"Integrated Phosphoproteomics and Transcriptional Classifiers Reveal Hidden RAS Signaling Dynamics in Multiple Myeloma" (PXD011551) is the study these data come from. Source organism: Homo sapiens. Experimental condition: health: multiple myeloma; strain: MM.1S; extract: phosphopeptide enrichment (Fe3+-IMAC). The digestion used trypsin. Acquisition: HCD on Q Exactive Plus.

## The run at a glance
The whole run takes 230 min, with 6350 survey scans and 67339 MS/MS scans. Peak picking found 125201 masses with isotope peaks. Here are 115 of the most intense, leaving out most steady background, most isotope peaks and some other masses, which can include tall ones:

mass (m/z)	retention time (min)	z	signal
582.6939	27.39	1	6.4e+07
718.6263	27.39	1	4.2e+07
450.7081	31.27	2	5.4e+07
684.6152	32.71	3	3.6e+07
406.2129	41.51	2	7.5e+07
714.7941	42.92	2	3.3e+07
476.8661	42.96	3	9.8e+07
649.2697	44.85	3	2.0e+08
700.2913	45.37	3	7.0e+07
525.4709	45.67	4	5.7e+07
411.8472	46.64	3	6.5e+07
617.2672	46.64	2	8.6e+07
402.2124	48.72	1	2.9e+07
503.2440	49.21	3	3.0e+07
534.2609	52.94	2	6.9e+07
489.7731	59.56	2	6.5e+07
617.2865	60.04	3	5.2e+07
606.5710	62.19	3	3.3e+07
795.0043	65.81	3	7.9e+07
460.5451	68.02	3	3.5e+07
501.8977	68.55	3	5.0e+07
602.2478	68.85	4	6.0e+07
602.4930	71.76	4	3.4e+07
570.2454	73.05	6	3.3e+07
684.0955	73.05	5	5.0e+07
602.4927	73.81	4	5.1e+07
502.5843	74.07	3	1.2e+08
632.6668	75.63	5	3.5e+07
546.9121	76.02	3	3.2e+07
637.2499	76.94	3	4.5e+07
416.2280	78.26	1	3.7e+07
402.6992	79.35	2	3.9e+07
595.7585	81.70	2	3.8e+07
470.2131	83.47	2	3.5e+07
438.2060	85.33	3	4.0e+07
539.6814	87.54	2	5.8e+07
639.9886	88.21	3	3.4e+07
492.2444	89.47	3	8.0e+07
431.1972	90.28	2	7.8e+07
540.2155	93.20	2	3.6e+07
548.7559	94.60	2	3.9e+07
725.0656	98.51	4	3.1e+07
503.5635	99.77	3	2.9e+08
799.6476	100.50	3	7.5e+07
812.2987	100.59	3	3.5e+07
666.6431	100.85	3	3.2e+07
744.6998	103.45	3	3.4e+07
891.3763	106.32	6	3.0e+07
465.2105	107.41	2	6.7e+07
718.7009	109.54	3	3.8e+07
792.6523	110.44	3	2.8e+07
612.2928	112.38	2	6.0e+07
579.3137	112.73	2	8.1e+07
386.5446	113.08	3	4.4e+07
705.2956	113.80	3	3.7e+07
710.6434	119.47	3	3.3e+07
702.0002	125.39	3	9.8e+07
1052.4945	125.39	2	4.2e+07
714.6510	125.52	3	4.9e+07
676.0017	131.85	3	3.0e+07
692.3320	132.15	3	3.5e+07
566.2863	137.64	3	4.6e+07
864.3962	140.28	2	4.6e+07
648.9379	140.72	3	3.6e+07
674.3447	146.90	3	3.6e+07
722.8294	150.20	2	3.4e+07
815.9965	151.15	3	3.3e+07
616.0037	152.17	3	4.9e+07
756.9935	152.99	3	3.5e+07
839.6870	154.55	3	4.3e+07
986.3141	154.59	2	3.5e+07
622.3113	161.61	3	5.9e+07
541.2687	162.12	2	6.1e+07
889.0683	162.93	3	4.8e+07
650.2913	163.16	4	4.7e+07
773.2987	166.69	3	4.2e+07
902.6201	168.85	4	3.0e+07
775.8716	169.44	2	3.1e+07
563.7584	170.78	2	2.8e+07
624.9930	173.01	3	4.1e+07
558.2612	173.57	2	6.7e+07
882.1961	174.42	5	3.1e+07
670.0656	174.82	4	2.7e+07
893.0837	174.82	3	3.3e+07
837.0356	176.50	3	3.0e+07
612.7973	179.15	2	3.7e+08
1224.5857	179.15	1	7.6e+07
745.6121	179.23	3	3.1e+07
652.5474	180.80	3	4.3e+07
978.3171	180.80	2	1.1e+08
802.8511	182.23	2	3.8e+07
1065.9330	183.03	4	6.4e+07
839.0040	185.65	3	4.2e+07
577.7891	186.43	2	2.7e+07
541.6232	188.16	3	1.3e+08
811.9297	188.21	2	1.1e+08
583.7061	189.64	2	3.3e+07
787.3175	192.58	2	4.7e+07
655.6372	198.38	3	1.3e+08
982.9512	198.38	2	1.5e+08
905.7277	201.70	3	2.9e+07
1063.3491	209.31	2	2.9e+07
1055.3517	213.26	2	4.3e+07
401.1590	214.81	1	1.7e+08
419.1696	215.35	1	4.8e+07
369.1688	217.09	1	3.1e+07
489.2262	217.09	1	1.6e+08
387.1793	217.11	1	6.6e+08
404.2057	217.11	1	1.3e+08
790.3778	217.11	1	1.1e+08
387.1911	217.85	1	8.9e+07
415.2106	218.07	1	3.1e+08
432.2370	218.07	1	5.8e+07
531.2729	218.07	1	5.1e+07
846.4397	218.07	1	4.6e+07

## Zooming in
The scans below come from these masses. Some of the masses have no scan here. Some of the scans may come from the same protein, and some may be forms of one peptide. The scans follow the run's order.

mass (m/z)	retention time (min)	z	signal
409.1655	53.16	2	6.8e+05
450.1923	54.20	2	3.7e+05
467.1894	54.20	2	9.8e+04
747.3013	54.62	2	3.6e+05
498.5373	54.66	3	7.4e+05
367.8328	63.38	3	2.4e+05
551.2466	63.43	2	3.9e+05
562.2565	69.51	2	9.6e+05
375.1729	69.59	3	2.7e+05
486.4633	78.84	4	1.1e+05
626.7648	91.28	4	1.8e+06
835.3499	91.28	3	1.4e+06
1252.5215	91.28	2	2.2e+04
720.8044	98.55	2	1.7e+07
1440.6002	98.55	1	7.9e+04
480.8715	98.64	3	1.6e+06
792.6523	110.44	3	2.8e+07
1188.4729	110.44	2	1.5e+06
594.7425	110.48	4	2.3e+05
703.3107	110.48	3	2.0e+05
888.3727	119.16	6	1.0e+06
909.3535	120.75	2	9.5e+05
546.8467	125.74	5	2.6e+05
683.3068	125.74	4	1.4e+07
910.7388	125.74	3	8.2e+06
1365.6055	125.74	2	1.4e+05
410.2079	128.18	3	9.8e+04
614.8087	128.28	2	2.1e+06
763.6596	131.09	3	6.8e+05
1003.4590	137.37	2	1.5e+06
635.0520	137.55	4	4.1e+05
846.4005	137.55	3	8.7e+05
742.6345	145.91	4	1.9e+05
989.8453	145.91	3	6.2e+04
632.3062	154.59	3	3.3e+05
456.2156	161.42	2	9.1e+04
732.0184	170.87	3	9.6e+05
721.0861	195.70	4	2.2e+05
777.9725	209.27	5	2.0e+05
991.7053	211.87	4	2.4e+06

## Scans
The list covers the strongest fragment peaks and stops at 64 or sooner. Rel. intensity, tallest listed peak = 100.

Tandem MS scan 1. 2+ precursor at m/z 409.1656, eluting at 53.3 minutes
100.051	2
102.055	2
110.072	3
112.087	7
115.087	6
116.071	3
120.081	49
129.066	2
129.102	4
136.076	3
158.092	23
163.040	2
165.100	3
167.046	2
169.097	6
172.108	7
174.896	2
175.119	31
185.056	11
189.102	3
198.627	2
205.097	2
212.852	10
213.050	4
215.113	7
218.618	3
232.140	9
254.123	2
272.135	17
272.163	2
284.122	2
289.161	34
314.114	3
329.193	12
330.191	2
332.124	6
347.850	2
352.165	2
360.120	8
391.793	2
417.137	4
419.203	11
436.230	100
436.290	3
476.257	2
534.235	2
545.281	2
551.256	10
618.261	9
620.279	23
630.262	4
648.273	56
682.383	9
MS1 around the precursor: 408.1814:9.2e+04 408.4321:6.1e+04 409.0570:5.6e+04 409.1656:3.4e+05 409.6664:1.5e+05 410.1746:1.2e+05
Fragment matches: immonium R-NH3 = 112.087; immonium F = 120.081; y1-NH3+ = 158.092; b2-H3PO4+ = 169.097; y1+ = 175.119; internal-FG = 205.097; y2-NH3+ = 215.113; y4++ = 218.618; y2+ = 232.140; y3-NH3+ = 272.135; b3-H3PO4+ = 284.122; y3+ = 289.161; y4-NH3+ = 419.203; y4+ = 436.230; y5-NH3+ = 534.235; y5+ = 551.256; y6-H3PO4+ = 620.279
Possible peptides:
- VS(ph)DFGGR (firm, 99%)

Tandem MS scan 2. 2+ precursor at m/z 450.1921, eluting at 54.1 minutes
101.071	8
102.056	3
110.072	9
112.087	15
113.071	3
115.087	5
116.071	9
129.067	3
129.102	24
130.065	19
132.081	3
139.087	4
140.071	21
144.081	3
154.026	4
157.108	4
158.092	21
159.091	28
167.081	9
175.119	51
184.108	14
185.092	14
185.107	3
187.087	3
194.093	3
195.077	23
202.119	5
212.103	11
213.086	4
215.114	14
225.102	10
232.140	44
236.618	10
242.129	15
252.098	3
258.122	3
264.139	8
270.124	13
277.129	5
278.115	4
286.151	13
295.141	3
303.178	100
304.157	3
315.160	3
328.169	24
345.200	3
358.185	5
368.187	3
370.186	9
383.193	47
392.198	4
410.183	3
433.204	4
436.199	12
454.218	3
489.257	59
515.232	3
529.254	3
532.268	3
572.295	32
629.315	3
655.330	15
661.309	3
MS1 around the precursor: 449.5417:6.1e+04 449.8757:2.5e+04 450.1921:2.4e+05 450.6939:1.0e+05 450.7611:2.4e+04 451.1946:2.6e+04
Fragment matches: a1+ = 101.071; immonium R-NH3 = 112.087; internal-AG = 129.067; y1-H2O+ = 157.108; y1-NH3+ = 158.092; immonium W = 159.091; y1+ = 175.119; a2+ = 202.119; b2-H2O+ = 212.103; b2-NH3+ = 213.086; y2-NH3+ = 215.114; y2+ = 232.140; y4-NH3++ = 236.618; internal-WA = 258.122; y3-NH3+ = 286.151; y3+ = 303.178; y4+ = 489.257; y5-H3PO4+ = 572.295
Possible peptides:
- QTT(ph)WAGR (good, 85%)
- QT(ph)TWAGR (speculative, 10%)
Too few site-determining ions to place the modification firmly.

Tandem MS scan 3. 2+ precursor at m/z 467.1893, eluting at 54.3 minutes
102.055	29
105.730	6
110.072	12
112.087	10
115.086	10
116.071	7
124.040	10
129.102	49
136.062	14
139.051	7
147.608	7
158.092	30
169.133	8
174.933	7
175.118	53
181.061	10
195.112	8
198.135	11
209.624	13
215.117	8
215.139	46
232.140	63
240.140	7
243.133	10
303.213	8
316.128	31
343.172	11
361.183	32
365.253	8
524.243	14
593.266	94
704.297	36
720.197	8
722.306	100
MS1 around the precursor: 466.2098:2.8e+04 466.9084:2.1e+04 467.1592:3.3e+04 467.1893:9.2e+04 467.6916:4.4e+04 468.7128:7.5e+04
Fragment matches: immonium E = 102.055; immonium R-NH3 = 112.087; y1-NH3+ = 158.092; y1+ = 175.118; a2+ = 215.139; y2+ = 232.140; b2+ = 243.133; y3-H2O+ = 343.172; y3+ = 361.183; y4+ = 524.243; y5-H3PO4+ = 593.266; y6-H3PO4+ = 722.306
Possible peptides:
- IES(ph)YEGR (firm, 99%)

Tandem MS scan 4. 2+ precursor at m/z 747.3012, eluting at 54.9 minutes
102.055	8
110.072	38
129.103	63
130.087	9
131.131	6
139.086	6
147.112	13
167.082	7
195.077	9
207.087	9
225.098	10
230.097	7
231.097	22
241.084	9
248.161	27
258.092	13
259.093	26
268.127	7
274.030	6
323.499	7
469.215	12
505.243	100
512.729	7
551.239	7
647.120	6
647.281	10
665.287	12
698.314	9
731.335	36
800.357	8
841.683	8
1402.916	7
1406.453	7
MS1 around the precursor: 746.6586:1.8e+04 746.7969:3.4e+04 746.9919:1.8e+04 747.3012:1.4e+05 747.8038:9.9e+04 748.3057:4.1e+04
Fragment matches: a1+ = 102.055; immonium H = 110.072; y1-H2O+ = 129.103; y1-NH3+ = 130.087; y1+ = 147.112; internal-SH-H2O = 207.087; internal-SH = 225.098; internal-PC(cam)-CO = 230.097; a2+ = 231.097; b2-H2O+ = 241.084; y2+ = 248.161; internal-PC(cam) = 258.092; b2+ = 259.093; y8-H3PO4++ = 469.215; y4+ = 505.243; y9-H3PO4++ = 512.729; b6-H3PO4+ = 665.287; p-H3PO4++ = 698.314; y6+ = 731.335; y7-H3PO4+ = 800.357
Possible peptides:
- EELSHS(ph)PEPC(cam)TK (firm, 98%)

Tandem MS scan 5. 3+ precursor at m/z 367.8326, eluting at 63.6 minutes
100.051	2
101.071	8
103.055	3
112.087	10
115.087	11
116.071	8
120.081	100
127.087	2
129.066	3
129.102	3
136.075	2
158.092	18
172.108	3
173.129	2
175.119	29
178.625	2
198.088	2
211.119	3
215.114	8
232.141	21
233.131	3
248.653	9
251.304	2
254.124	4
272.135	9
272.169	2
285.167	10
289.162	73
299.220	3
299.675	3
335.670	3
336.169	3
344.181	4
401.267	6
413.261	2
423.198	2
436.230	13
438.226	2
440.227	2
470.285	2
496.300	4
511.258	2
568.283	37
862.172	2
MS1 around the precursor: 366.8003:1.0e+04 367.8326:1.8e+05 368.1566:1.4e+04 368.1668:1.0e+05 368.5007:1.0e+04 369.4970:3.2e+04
Compared with scan 1, this peptide measures about 284.16 Da heavier. The peaks in common include scan 1's y1+, y2+, y3+ and y4+.
Fragment matches: a2+ = 101.071; immonium R-NH3 = 112.087; immonium F = 120.081; b2+ = 129.066; y1-NH3+ = 158.092; y1+ = 175.119; y2-NH3+ = 215.114; y2+ = 232.141; y3-NH3+ = 272.135; b3+ = 285.167; y3+ = 289.162; y4+ = 436.230; y8-H3PO4++ = 438.226; b6-H3PO4+ = 568.283
Possible peptides:
- GARVS(ph)DFGGR (firm, 99%)

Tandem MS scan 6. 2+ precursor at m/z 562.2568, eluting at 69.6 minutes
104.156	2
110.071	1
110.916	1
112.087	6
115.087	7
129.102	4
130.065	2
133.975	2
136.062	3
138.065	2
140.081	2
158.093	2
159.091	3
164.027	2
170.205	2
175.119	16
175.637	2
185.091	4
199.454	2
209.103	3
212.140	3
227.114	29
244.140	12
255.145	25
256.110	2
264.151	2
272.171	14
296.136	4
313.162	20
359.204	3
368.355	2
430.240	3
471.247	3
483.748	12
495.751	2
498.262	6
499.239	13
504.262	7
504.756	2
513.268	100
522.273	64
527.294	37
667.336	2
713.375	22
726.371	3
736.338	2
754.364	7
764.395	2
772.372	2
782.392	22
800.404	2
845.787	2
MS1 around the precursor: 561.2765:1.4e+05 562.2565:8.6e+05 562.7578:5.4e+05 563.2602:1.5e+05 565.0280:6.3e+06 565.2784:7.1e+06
Fragment matches: immonium R-NH3 = 112.087; y1-NH3+ = 158.093; immonium W = 159.091; y1+ = 175.119; internal-SP = 185.091; b2-NH3+ = 227.114; b2+ = 244.140; y2-NH3+ = 255.145; y5++ = 264.151; y2+ = 272.171; b3-H3PO4+ = 313.162; y3+ = 359.204; y4+ = 430.240; b4-H3PO4+ = 499.239; p-H3PO4++ = 513.268; y5+ = 527.294; b6-H3PO4+ = 667.336; y6+ = 713.375; b7-H3PO4+ = 754.364; y7-H3PO4+ = 782.392
Possible peptides:
- SRS(ph)WPASPR (firm, 99%)

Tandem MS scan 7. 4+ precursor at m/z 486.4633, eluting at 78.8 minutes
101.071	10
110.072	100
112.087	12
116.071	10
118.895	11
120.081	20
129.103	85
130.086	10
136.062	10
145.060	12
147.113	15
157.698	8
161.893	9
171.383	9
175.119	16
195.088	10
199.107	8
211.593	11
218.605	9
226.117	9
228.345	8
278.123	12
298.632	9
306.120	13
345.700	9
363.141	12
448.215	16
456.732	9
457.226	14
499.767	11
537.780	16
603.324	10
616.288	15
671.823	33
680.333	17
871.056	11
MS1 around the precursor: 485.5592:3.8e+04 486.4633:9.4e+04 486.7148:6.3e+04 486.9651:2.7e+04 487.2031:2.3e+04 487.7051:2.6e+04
Fragment matches: no ion series assigned
Possible peptides: no confident match

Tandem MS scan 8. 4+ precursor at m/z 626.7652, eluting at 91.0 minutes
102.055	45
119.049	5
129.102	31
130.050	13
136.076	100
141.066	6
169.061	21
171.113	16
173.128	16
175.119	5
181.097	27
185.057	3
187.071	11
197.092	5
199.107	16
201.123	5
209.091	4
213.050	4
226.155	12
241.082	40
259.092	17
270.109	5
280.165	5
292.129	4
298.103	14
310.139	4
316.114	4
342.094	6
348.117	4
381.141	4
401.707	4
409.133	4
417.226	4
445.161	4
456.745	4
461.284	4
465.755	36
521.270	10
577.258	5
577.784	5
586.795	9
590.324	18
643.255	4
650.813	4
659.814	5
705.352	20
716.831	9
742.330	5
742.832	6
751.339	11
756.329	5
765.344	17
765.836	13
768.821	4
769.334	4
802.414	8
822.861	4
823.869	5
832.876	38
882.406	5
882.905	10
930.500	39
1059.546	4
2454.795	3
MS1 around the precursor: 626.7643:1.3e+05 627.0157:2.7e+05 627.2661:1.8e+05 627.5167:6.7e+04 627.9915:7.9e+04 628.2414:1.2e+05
Fragment matches: a1+ = 102.055; y1-H2O+ = 129.102; immonium Y = 136.076; b2-H2O+ = 169.061; internal-PT-CO = 171.113; internal-TV-CO = 173.128; internal-PT-H2O = 181.097; b2+ = 187.071; internal-PT = 199.107; internal-TV = 201.123; internal-PK = 226.155; internal-EE-H2O = 241.082; internal-EE = 259.092; b3-H2O+ = 298.103; b3+ = 316.114; y7++ = 417.226; b4+ = 445.161; y8-H2O++ = 456.745; y4+ = 461.284; y8++ = 465.755; y9-H2O++ = 521.270; y5+ = 590.324; b6+ = 643.255; y11-NH3++ = 650.813; y6+ = 705.352; y12++ = 716.831; b7+ = 742.330; y13-H3PO4++ = 751.339; y14-H3PO4++ = 832.876; y15-H3PO4++ = 882.406; y15-H3PO4++ iso1 = 882.905; y8+ = 930.500; y9+ = 1059.546
Possible peptides:
- EGEEPTVYS(ph)DEEEPKDESARK (firm, 99%)

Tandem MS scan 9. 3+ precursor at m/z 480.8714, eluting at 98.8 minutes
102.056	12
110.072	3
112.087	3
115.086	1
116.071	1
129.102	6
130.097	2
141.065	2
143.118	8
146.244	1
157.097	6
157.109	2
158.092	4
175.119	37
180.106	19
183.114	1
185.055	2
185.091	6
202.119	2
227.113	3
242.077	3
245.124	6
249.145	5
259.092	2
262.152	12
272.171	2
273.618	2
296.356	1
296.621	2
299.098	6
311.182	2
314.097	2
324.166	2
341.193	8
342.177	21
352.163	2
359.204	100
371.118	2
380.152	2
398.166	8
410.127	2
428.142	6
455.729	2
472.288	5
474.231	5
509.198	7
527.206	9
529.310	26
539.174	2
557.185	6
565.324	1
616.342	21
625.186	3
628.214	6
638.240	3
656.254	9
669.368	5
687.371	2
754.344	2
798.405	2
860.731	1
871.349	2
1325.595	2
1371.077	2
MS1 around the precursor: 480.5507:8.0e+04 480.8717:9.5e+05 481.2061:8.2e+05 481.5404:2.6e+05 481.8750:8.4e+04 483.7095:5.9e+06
Fragment matches: immonium E = 102.056; immonium R-NH3 = 112.087; a2+ = 129.102; b2+ = 157.097; y1-H2O+ = 157.109; y1-NH3+ = 158.092; y1+ = 175.119; y3++ = 180.106; internal-PS = 185.091; y2-NH3+ = 245.124; internal-EE = 259.092; y2+ = 262.152; y3-H2O+ = 341.193; y3-NH3+ = 342.177; y3+ = 359.204; b5-H3PO4+ = 398.166; y4+ = 472.288; b6-H3PO4+ = 527.206; y5+ = 529.310; y6+ = 616.342; b6+ = 625.186; b7-H3PO4+ = 656.254; y7-H2O+ = 669.368; y8-H2O+ = 798.405; b10-H3PO4+ = 871.349
Possible peptides:
- VGGS(ph)DEEASGIPSR (firm, 99%)

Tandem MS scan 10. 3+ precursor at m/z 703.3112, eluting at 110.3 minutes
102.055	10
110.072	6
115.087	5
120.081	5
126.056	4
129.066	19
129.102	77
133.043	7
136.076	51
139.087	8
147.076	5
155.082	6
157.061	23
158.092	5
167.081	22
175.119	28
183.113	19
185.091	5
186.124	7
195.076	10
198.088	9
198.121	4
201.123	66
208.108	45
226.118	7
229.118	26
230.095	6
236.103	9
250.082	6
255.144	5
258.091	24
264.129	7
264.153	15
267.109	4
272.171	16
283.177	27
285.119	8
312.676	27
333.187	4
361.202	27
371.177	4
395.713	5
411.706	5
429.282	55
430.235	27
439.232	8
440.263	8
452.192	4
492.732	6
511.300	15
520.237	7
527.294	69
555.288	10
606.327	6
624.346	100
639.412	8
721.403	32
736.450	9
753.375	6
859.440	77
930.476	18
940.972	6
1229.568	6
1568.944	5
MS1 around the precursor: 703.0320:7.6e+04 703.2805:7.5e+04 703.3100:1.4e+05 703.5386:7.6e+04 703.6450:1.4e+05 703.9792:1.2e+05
Fragment matches: b2+ = 129.066; immonium C(cam) = 133.043; y1-NH3+ = 158.092; y1+ = 175.119; b3-H2O+ = 198.088; y5-H2O++ = 255.144; y5++ = 264.153; b4-H2O+ = 285.119; y6++ = 312.676; y3+ = 333.187; y7++ = 361.202; internal-PC(cam)L = 371.177; y8-H3PO4++ = 395.713; y4+ = 430.235; y9-H3PO4++ = 439.232; y5+ = 527.294; y6-H2O+ = 606.327; y6+ = 624.346; y7+ = 721.403
Possible peptides:
- AGSSPC(cam)LGSSSAASS(ph)PPPPASR (fair, 75%)
- AGSSPC(cam)LGSSSAAS(ph)SPPPPASR (speculative, 10%)
- something unlisted (speculative, 15%)
Too few site-determining ions to place the modification firmly.

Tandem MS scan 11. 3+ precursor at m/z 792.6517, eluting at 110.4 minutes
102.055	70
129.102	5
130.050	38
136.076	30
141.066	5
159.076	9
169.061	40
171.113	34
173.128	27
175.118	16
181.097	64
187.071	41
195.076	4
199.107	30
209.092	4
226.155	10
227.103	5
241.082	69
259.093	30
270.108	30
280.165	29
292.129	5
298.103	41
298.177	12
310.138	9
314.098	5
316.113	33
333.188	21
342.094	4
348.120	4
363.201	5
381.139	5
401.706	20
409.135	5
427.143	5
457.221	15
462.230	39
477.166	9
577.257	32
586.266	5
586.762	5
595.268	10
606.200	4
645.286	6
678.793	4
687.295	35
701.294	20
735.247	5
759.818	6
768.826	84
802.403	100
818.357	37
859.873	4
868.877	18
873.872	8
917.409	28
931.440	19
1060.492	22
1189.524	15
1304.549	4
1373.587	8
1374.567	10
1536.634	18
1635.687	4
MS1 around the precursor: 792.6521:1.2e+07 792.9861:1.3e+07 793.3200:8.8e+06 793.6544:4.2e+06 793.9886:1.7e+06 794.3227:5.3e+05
Against scan 8, the neutral mass is about 128.10 Da lighter. Recurring here: scan 8's b2+ and b3+. Moved by the same mass, divided by the ion's charge: scan 8's y4+ to 333.188 (y3+ here), y5+ to 462.230 (y4+ here), y6+ to 577.257 (y5+ here), y8+ to 802.403 (y7+ here), y8++ to 401.706 (y7++ here).
Fragment matches: a1+ = 102.055; immonium Y = 136.076; a2+ = 159.076; b2-H2O+ = 169.061; internal-PT-CO = 171.113; y1+ = 175.118; internal-PT-H2O = 181.097; b2+ = 187.071; internal-PT = 199.107; internal-EP-H2O = 209.092; internal-PK = 226.155; internal-EP = 227.103; internal-EE-H2O = 241.082; internal-EE = 259.093; internal-PTV-H2O = 280.165; b3-H2O+ = 298.103; internal-PTV = 298.177; b3+ = 316.113; y3+ = 333.188; y7++ = 401.706; b4-H2O+ = 427.143; y8-H2O++ = 457.221; y4+ = 462.230; y5+ = 577.257; y10-H2O++ = 586.266; y10-NH3++ = 586.762; y10++ = 595.268; y12-H3PO4++ = 687.295; y13-H3PO4++ = 768.826; y7+ = 802.403; y14-H3PO4++ = 818.357; y15-H3PO4++ = 868.877; y16-H3PO4++ = 917.409; y8+ = 931.440; y9+ = 1060.492; y10+ = 1189.524; y11+ = 1304.549; y12-H3PO4+ = 1373.587; y13-H3PO4+ = 1536.634
Possible peptides:
- EGEEPTVYS(ph)DEEEPKDESAR (firm, 99%)

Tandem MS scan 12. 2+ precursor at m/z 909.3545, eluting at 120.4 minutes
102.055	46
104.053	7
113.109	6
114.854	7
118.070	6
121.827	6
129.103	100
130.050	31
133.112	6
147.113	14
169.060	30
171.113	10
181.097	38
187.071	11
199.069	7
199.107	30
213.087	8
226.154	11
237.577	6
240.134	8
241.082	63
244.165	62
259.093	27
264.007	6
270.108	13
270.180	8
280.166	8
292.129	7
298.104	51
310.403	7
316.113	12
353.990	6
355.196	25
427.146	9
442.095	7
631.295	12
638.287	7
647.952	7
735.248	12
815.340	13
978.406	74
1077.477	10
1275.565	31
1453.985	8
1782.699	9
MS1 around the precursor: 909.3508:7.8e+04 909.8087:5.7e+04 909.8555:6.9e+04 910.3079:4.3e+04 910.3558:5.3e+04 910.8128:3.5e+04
Relative to scan 11, the neutral mass is about 558.24 Da lighter. The peaks in common include that scan's b2+ and b3+. Shifted by that mass: that scan's y7+ to 244.165 (y2+ here), y10+ to 631.295 (y5+ here).
Fragment matches: a1+ = 102.055; y1-H2O+ = 129.103; y1+ = 147.113; b2-H2O+ = 169.060; internal-PT-CO = 171.113; internal-PT-H2O = 181.097; b2+ = 187.071; internal-PT = 199.107; y2-H2O+ = 226.154; internal-EE-H2O = 241.082; y2+ = 244.165; internal-EE = 259.093; b3-H2O+ = 298.104; b3+ = 316.113; y3-H2O+ = 355.196; b4-H2O+ = 427.146; y5+ = 631.295; y11-H3PO4++ = 638.287; y7-H3PO4+ = 815.340; y8-H3PO4+ = 978.406; y9-H3PO4+ = 1077.477; y11-H3PO4+ = 1275.565
Possible peptides:
- EGEEPTVYS(ph)DEEEPK (firm, 99%)

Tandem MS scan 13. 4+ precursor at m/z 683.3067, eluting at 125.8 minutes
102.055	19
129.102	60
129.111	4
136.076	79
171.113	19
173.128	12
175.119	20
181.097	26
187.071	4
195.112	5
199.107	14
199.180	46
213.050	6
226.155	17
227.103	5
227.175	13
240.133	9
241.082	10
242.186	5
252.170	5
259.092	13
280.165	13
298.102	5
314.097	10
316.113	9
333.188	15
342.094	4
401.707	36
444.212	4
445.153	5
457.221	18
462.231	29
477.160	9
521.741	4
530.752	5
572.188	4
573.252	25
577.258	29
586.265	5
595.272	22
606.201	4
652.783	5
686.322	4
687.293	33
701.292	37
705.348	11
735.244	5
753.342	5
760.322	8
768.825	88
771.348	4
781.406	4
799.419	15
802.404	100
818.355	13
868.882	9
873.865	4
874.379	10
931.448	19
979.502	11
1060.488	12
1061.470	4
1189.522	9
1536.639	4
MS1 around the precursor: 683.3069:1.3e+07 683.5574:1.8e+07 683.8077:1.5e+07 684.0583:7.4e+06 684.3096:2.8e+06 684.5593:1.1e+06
Compared with scan 11, this peptide measures about 354.26 Da heavier. Recurring here: that scan's y4+, y5+, y7+, y7++, y8+, y9+, y10+ and y10++.
Fragment matches: immonium E = 102.055; immonium Y = 136.076; internal-PT-CO = 171.113; y1+ = 175.119; internal-PT-H2O = 181.097; internal-EG = 187.071; internal-PT = 199.107; a2+ = 199.180; internal-PK = 226.155; internal-EP = 227.103; b2+ = 227.175; internal-EE-H2O = 241.082; internal-LK = 242.186; internal-EE = 259.092; internal-EGE-H2O = 298.102; internal-EGE = 316.113; y3+ = 333.188; y7++ = 401.707; internal-KEGE = 444.212; internal-EGEE = 445.153; y8-H2O++ = 457.221; y4+ = 462.231; y9-H2O++ = 521.741; y9++ = 530.752; y5+ = 577.258; y10-H2O++ = 586.265; y10++ = 595.272; y11++ = 652.783; y12-H3PO4++ = 687.293; y6+ = 705.348; y13-H3PO4++ = 768.825; b13++ = 771.348; b7-H2O+ = 781.406; b7+ = 799.419; y7+ = 802.404; y14-H3PO4++ = 818.355; y15-H3PO4++ = 868.882; y8+ = 931.448; b9-H2O+ = 979.502; y9+ = 1060.488; y10+ = 1189.522; y13-H3PO4+ = 1536.639
Possible peptides:
- LLKEGEEPTVYS(ph)DEEEPKDESAR (firm, 99%)

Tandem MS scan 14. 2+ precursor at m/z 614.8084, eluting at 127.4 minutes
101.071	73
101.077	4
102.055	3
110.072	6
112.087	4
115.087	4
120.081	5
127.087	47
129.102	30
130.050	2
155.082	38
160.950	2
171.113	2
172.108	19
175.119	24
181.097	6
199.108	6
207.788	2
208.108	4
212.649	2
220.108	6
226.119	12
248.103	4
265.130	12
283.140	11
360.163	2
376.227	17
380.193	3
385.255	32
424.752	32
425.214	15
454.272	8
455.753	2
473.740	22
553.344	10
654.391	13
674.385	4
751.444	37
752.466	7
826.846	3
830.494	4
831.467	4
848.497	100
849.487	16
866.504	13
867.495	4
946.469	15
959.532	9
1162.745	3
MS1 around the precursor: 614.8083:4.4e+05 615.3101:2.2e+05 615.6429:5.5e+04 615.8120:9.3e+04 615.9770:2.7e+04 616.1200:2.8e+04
Fragment matches: immonium Q = 101.071; immonium R-NH3 = 112.087; a2+ = 127.087; b2+ = 155.082; internal-PT-CO = 171.113; y1+ = 175.119; internal-PT-H2O = 181.097; internal-PT = 199.108; internal-PQ = 226.119; b3-H2O+ = 265.130; b3+ = 283.140; y7-H3PO4++ = 376.227; b4+ = 380.193; y3+ = 385.255; y8-H3PO4++ = 424.752; y7++ = 425.214; y4-H3PO4+ = 454.272; y8++ = 473.740; y5-H3PO4+ = 553.344; y6-H3PO4+ = 654.391; y7-H3PO4+ = 751.444; y8-H3PO4+ = 848.497; y8+ = 946.469
Possible peptides:
- GPQPPTVS(ph)PIR (firm, 98%)

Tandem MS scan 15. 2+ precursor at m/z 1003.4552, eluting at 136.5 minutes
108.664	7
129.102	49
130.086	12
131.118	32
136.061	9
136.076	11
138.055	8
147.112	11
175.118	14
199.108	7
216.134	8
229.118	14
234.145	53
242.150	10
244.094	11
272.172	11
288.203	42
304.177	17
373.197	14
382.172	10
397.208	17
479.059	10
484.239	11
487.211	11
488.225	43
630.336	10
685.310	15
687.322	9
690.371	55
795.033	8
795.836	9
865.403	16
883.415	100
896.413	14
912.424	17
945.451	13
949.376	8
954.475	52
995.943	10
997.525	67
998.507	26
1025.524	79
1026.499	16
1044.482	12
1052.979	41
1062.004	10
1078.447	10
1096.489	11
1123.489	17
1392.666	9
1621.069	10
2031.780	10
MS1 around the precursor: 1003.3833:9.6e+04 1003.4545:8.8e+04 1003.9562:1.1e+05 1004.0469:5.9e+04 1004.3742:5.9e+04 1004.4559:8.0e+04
Fragment matches: y1-H2O+ = 129.102; y1-NH3+ = 130.086; immonium Y = 136.076; y1+ = 147.112; internal-PT = 199.108; y2-H2O+ = 216.134; y2+ = 234.145; internal-DQ = 244.094; b2+ = 304.177; b3-H3PO4+ = 373.197; y3+ = 397.208; y4+ = 484.239; internal-PTSNS = 487.211; b4-H3PO4+ = 488.225; y6+ = 685.310; b6-H3PO4+ = 687.322; y8-H2O+ = 865.403; y8+ = 883.415; b9-H3PO4+ = 912.424; b10-H3PO4+ = 1025.524; b10+ = 1123.489
Possible peptides:
- RFS(ph)DQAGPAIPTSNSYSK (firm, 99%)

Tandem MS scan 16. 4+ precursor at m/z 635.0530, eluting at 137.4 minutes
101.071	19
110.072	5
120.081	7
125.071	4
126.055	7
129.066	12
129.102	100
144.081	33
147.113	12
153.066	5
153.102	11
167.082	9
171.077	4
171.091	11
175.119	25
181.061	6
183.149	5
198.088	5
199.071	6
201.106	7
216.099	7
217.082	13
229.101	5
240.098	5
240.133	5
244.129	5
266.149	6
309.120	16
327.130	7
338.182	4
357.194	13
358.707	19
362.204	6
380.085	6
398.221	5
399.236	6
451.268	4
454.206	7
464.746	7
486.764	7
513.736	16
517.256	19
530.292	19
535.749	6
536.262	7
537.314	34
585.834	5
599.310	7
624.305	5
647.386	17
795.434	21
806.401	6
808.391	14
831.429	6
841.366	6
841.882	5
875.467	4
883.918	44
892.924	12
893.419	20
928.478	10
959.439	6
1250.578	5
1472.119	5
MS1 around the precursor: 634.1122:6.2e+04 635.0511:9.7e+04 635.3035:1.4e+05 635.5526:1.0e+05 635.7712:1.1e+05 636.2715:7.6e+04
Fragment matches: a1+ = 101.071; y1-H2O+ = 129.102; y1+ = 147.113; b2-H2O+ = 198.088; b2-NH3+ = 199.071; b2+ = 216.099; b3-NH3+ = 327.130; y3+ = 362.204; y8-H3PO4++ = 398.221; b4-H2O+ = 454.206; y5+ = 530.292; y6-H3PO4+ = 599.310; y8-H3PO4+ = 795.434; y15-H3PO4++ = 806.401; y8+ = 893.419
Possible peptides:
- QSQQPMKPIS(ph)PVKDPVS(ph)PASQK (good, 90%)

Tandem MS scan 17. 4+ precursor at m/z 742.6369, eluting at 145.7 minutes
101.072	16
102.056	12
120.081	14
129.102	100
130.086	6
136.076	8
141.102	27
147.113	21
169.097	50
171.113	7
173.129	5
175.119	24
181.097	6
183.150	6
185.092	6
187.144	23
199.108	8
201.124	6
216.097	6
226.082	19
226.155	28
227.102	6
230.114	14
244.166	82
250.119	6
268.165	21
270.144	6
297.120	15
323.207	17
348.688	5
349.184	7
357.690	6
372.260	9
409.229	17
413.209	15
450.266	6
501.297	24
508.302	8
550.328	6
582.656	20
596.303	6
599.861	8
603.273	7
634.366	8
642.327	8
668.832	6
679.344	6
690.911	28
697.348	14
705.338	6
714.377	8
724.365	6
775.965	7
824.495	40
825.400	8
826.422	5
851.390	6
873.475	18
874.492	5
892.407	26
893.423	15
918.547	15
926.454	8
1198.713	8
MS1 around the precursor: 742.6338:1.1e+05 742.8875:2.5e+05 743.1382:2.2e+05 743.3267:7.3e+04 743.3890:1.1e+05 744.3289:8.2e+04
Fragment matches: immonium Q = 101.072; y1-H2O+ = 129.102; y1-NH3+ = 130.086; y1+ = 147.113; b2+ = 226.082; y2-H2O+ = 226.155; y2+ = 244.166; internal-PAV = 268.165; internal-TPA = 270.144; b3+ = 297.120; internal-PPK = 323.207; y3+ = 372.260; y16+++ = 582.656; internal-PPKGTD = 596.303; y11++ = 599.861; b12-NH3++ = 603.273; y12-H3PO4++ = 634.366; y13-H3PO4++ = 690.911; y15-H3PO4++ = 775.965; y16-H3PO4++ = 824.495; y16++ = 873.475; b9+ = 892.407; y11+ = 1198.713
Possible peptides:
- (pyro)-QNAPPKGTDTQTPAVLS(ph)PSKTQATLKPK (good, 90%)

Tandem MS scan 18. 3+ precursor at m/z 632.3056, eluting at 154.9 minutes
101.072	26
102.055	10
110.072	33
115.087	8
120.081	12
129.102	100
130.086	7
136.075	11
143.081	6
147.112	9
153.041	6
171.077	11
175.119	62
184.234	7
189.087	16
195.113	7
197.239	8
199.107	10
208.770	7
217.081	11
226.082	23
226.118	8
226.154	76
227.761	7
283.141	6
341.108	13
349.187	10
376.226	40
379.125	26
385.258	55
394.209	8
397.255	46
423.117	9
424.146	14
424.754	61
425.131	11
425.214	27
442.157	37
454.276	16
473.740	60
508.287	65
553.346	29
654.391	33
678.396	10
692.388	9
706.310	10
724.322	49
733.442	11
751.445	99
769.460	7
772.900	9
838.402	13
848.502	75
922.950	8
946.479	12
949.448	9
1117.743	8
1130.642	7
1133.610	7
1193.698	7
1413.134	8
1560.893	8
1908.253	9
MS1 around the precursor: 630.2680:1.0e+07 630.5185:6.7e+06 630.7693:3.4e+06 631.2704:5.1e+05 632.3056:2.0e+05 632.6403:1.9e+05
Relative to scan 14, the neutral mass is about 666.29 Da heavier. Recurring here: scan 14's y1+, y3+, y7++, y8+ and y8++.
Fragment matches: immonium Q = 101.072; y1+ = 175.119; internal-DT-CO = 189.087; internal-PP = 195.113; internal-TP = 199.107; internal-DT = 217.081; b2+ = 226.082; internal-PQ = 226.118; internal-PK = 226.154; internal-GPQ = 283.141; b3+ = 341.108; y7-H3PO4++ = 376.226; y3+ = 385.258; b4-H2O+ = 424.146; y8-H3PO4++ = 424.754; b4-NH3+ = 425.131; y7++ = 425.214; b4+ = 442.157; y4-H3PO4+ = 454.276; y8++ = 473.740; internal-PKGPQ = 508.287; y5-H3PO4+ = 553.346; y6-H3PO4+ = 654.391; y13-H3PO4++ = 678.396; b7-H2O+ = 706.310; b7+ = 724.322; y7-H3PO4+ = 751.445; y8-H3PO4+ = 848.502; y8+ = 946.479; y11-H3PO4+ = 1130.642
Possible peptides:
- (pyro)-QNDTPKGPQPPTVS(ph)PIR (firm, 99%)

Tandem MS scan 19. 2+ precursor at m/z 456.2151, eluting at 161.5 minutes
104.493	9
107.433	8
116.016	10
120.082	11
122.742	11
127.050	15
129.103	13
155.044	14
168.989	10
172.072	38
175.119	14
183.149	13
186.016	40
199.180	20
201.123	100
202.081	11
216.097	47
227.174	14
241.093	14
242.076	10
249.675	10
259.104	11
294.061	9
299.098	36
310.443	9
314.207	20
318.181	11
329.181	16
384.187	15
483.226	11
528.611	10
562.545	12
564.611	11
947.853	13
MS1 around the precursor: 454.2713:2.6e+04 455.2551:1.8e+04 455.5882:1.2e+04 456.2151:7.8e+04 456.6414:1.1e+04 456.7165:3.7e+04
Fragment matches: b2-NH3+ = 155.044; b2+ = 172.072; y1+ = 186.016; internal-LL-CO = 199.180; y2-H3PO4+ = 201.123; internal-NS = 202.081; internal-SQ = 216.097; internal-LL = 227.174; b3-H2O+ = 241.093; b3-NH3+ = 242.076; b3+ = 259.104; y2+ = 299.098; y3-H3PO4+ = 314.207; internal-SQL = 329.181; b5-NH3+ = 483.226
Possible peptides:
- GNSQLLLS(ph) (firm, 99%)

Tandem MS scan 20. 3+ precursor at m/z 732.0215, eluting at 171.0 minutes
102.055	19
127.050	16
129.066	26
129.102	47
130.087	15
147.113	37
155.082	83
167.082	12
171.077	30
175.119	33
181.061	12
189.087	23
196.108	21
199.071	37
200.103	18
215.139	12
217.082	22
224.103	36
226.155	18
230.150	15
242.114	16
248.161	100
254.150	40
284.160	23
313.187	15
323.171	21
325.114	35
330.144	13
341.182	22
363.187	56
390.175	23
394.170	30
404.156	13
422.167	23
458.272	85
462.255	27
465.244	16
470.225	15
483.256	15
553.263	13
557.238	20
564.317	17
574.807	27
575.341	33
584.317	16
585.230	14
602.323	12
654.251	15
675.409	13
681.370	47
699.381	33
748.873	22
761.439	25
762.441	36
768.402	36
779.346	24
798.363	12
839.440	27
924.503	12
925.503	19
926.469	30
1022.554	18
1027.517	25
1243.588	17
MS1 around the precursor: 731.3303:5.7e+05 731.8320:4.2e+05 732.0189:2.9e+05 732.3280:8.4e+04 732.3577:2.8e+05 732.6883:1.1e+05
Fragment matches: immonium E = 102.055; b2+ = 129.066; y1+ = 175.119; b3+ = 200.103; internal-SPG-H2O = 224.103; internal-SPG = 242.114; internal-VPG = 254.150; internal-PSV = 284.160; internal-PGVS = 341.182; y7++ = 390.175; y4+ = 458.272; internal-PGVSE = 470.225; b6-H2O+ = 483.256; y6-H3PO4+ = 584.317; y7-H3PO4+ = 681.370; y16-H3PO4++ = 748.873; y8-H3PO4+ = 768.402; y7+ = 779.346; y9-H3PO4+ = 839.440; y10-H3PO4+ = 926.469; y11-H3PO4+ = 1027.517; y13-H3PO4+ = 1243.588
Possible peptides:
- GAASTLVPGVSETSASPGS(ph)PSVR (good, 95%)

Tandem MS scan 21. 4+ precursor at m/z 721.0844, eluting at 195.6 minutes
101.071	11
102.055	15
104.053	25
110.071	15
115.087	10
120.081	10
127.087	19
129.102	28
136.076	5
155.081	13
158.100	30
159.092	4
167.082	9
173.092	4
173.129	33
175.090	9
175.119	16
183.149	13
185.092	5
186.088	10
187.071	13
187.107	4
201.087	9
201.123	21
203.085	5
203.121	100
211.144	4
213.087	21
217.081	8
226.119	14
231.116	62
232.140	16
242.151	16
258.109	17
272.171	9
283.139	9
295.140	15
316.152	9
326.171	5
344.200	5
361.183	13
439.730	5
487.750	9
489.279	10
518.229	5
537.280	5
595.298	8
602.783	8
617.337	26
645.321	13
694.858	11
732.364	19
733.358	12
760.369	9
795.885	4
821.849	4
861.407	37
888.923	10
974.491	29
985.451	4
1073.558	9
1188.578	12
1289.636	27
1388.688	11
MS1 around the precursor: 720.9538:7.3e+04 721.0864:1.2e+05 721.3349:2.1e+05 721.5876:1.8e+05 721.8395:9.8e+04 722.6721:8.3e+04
Fragment matches: immonium Q = 101.071; immonium E = 102.055; immonium M = 104.053; internal-GP-CO = 127.087; internal-GP = 155.081; internal-PS-H2O = 167.082; internal-EA-CO = 173.092; internal-VT-CO = 173.129; internal-AM-CO = 175.090; y1+ = 175.119; internal-PS = 185.092; internal-QG = 186.088; internal-GE = 187.071; internal-EA = 201.087; internal-VT = 201.123; internal-AM = 203.085; a2+ = 203.121; internal-TD = 217.081; internal-PQ = 226.119; b2+ = 231.116; y2+ = 232.140; internal-IQ = 242.151; internal-GEA = 258.109; internal-QGP = 283.139; internal-VTD = 316.152; b3+ = 344.200; y3+ = 361.183; y8++ = 487.750; y4+ = 489.279; y9++ = 537.280; y5+ = 617.337; y11++ = 645.321; y12++ = 694.858; y6+ = 732.364; y13++ = 760.369; y14++ = 795.885; y7+ = 861.407; y16++ = 888.923; y8+ = 974.491; y9+ = 1073.558; y10+ = 1188.578; y11+ = 1289.636; y12+ = 1388.688
Possible peptides:
- MVIQGPSS(ph)PQGEAMVTDVLEDQKEGR (fair, 75%)
- MVIQGPS(ph)SPQGEAMVTDVLEDQKEGR (speculative, 20%)
Too few site-determining ions to place the modification firmly.

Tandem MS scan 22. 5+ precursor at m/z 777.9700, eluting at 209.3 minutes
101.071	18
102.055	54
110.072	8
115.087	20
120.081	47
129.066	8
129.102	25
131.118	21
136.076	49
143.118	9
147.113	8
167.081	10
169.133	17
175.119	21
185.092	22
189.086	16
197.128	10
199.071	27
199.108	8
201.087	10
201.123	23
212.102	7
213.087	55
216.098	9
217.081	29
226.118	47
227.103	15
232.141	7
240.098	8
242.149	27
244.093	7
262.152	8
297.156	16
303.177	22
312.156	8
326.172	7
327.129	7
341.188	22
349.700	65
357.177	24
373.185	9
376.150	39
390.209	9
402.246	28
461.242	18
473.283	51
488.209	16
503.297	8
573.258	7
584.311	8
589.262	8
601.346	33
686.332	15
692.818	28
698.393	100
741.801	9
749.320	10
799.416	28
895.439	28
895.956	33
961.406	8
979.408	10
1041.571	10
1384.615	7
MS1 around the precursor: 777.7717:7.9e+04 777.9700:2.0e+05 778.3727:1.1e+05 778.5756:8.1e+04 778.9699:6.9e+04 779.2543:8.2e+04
Fragment matches: immonium Q = 101.071; immonium E = 102.055; immonium H = 110.072; y1+ = 175.119; y2+ = 232.141; b2+ = 242.149; internal-PQA = 297.156; y3+ = 303.177; y7-NH3++ = 341.188; y7++ = 349.700; b3+ = 357.177; y4+ = 402.246; y5+ = 473.283; y6-NH3+ = 584.311; y6+ = 601.346; b6+ = 686.332; y7+ = 698.393; b7+ = 799.416; y17++ = 895.439; y10+ = 1041.571
Possible peptides:
- LQDISELLATGAGLS(ph)ESEAEPDGDHNITELPQAVAGR at M+2 (speculative, 35%)
- LQDISELLATGAGLSES(ph)EAEPDGDHNITELPQAVAGR at M+2 (speculative, 30%)
- LQDISELLAT(ph)GAGLSESEAEPDGDHNITELPQAVAGR at M+2 (speculative, 20%)
Too few site-determining ions to place the modification firmly.

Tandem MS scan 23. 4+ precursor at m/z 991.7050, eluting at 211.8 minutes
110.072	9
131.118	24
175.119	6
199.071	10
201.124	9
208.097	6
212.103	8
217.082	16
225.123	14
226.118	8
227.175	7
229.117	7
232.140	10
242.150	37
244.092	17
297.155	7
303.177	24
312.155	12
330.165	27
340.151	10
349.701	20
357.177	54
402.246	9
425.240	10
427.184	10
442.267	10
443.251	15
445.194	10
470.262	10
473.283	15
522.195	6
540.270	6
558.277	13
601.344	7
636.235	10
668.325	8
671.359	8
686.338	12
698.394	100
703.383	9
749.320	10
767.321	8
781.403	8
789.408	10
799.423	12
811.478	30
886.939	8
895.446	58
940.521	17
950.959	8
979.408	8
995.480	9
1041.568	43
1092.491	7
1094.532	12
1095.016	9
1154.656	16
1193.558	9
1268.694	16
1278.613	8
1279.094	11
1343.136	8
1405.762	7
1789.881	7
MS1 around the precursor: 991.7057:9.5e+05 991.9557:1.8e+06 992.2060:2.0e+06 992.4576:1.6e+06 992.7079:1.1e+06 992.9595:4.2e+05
Fragment matches: immonium H = 110.072; y1+ = 175.119; internal-SE-H2O = 199.071; internal-IS = 201.124; internal-SE = 217.082; b2-NH3+ = 225.123; internal-PQ = 226.118; internal-LL = 227.175; internal-DI = 229.117; y2+ = 232.140; b2+ = 242.150; internal-QD = 244.092; internal-PQA = 297.155; y3+ = 303.177; internal-ISE-H2O = 312.155; internal-ISE = 330.165; b3-NH3+ = 340.151; y7++ = 349.701; b3+ = 357.177; y4+ = 402.246; internal-EAEP = 427.184; a4+ = 442.267; internal-ISEL = 443.251; internal-DISE = 445.194; b4+ = 470.262; y5+ = 473.283; internal-PDGDH = 522.195; b5-NH3+ = 540.270; y6+ = 601.344; internal-PDGDHN = 636.235; b6-H2O+ = 668.325; b6+ = 686.338; y7+ = 698.394; y13++ = 703.383; b7-H2O+ = 781.403; y15++ = 789.408; b7+ = 799.423; y8+ = 811.478; y17-NH3++ = 886.939; y17++ = 895.446; y9+ = 940.521; y18-H2O++ = 950.959; y19++ = 995.480; y10+ = 1041.568; y11+ = 1154.656; y12+ = 1268.694; y13+ = 1405.762; y17+ = 1789.881
Possible peptides:
- LQDISELLATGAGLS(ph)ES(ph)EAEPDGDHNITELPQAVAGR (tentative, 40%)
- LQDISELLAT(ph)GAGLSES(ph)EAEPDGDHNITELPQAVAGR (speculative, 35%)
- LQDISELLAT(ph)GAGLS(ph)ESEAEPDGDHNITELPQAVAGR (speculative, 25%)
Too few site-determining ions to place the modification firmly.

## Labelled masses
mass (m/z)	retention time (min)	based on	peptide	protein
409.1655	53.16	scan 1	VS(ph)DFGGR	RPA1
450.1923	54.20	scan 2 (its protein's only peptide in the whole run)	QTT(ph)WAGR (site uncertain)	DENND4B (rests on one peptide)
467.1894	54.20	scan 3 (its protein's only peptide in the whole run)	IES(ph)YEGR	STARD3NL (rests on one peptide)
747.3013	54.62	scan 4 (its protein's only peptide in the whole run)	EELSHS(ph)PEPC(cam)TK	KDM5C (rests on one peptide)
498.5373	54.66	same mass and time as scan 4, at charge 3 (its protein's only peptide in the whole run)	EELSHS(ph)PEPC(cam)TK	KDM5C (rests on one peptide)
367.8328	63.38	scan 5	GARVS(ph)DFGGR	RPA1
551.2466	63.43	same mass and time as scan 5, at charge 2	GARVS(ph)DFGGR	RPA1
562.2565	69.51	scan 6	SRS(ph)WPASPR	PTOV1
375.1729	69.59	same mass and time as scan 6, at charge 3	SRS(ph)WPASPR	PTOV1
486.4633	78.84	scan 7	unlabelled	-
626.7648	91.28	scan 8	EGEEPTVYS(ph)DEEEPKDESARK	PGRMC1
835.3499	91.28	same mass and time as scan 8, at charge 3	EGEEPTVYS(ph)DEEEPKDESARK	PGRMC1
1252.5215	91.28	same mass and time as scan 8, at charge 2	EGEEPTVYS(ph)DEEEPKDESARK	PGRMC1
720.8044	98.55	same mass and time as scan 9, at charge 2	VGGS(ph)DEEASGIPSR	PPAN
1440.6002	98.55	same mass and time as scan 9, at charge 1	VGGS(ph)DEEASGIPSR	PPAN
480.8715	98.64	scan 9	VGGS(ph)DEEASGIPSR	PPAN
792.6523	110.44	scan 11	EGEEPTVYS(ph)DEEEPKDESAR	PGRMC1
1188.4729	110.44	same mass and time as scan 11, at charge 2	EGEEPTVYS(ph)DEEEPKDESAR	PGRMC1
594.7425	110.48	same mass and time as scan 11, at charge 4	EGEEPTVYS(ph)DEEEPKDESAR	PGRMC1
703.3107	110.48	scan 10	AGSSPC(cam)LGSSSAASS(ph)PPPPASR (site uncertain)	SRCAP
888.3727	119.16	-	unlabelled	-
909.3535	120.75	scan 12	EGEEPTVYS(ph)DEEEPK	PGRMC1
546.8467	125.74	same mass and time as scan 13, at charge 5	LLKEGEEPTVYS(ph)DEEEPKDESAR	PGRMC1
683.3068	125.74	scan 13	LLKEGEEPTVYS(ph)DEEEPKDESAR	PGRMC1
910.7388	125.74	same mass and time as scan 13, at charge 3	LLKEGEEPTVYS(ph)DEEEPKDESAR	PGRMC1
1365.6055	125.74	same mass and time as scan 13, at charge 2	LLKEGEEPTVYS(ph)DEEEPKDESAR	PGRMC1
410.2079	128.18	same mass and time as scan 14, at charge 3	GPQPPTVS(ph)PIR	NOP2
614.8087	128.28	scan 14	GPQPPTVS(ph)PIR	NOP2
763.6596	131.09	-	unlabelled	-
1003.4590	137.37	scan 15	RFS(ph)DQAGPAIPTSNSYSK	a variant or close relative of MARK2
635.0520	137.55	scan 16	QSQQPMKPIS(ph)PVKDPVS(ph)PASQK	TP53BP1
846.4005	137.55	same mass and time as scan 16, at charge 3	QSQQPMKPIS(ph)PVKDPVS(ph)PASQK	TP53BP1
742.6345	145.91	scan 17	(pyro)-QNAPPKGTDTQTPAVLS(ph)PSKTQATLKPK	NOP2
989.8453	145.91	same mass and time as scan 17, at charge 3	(pyro)-QNAPPKGTDTQTPAVLS(ph)PSKTQATLKPK	NOP2
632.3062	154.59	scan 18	(pyro)-QNDTPKGPQPPTVS(ph)PIR	NOP2
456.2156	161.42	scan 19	GNSQLLLS(ph)	NOP2
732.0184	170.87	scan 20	GAASTLVPGVSETSASPGS(ph)PSVR	SRCAP
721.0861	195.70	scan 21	MVIQGPSS(ph)PQGEAMVTDVLEDQKEGR (site uncertain)	TP53BP1
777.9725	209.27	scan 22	LQDISELLATGAGLS(ph)ESEAEPDGDHNITELPQAVAGR at M+2 (site uncertain)	PPAN
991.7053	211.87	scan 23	LQDISELLATGAGLS(ph)ES(ph)EAEPDGDHNITELPQAVAGR (site uncertain)	PPAN

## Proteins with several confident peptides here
- Scans 1 and 5: 2 peptides of Replication protein A 70 kDa DNA-binding subunit (RPA1, P27694). These scans cover residues 380-389 of its 616 residues.
- Scans 8, 11, 12 and 13: 4 peptides of Membrane-associated progesterone receptor component 1 (PGRMC1, O00264). These scans cover residues 170-193 of its 195 residues.
- Scans 9, 22 and 23: 2 peptides of Suppressor of SWI4 1 homolog (PPAN, Q9NQ55). These scans cover residues 224-260 and 356-369 of its 473 residues.
- Scans 10 and 20: 2 peptides of Helicase SRCAP (SRCAP, Q6ZRS2). These scans cover residues 260-281 and 2772-2794 of its 3230 residues.
- Scans 14, 17, 18 and 19: 4 peptides of 28S rRNA (cytosine(4447)-C(5))-methyltransferase (NOP2, P46087). These scans cover residues 716-743, 773-789 and 805-812 of its 812 residues.
- Scans 16 and 21: 2 peptides of TP53-binding protein 1 (TP53BP1, Q12888). These scans cover residues 1085-1132 of its 1972 residues.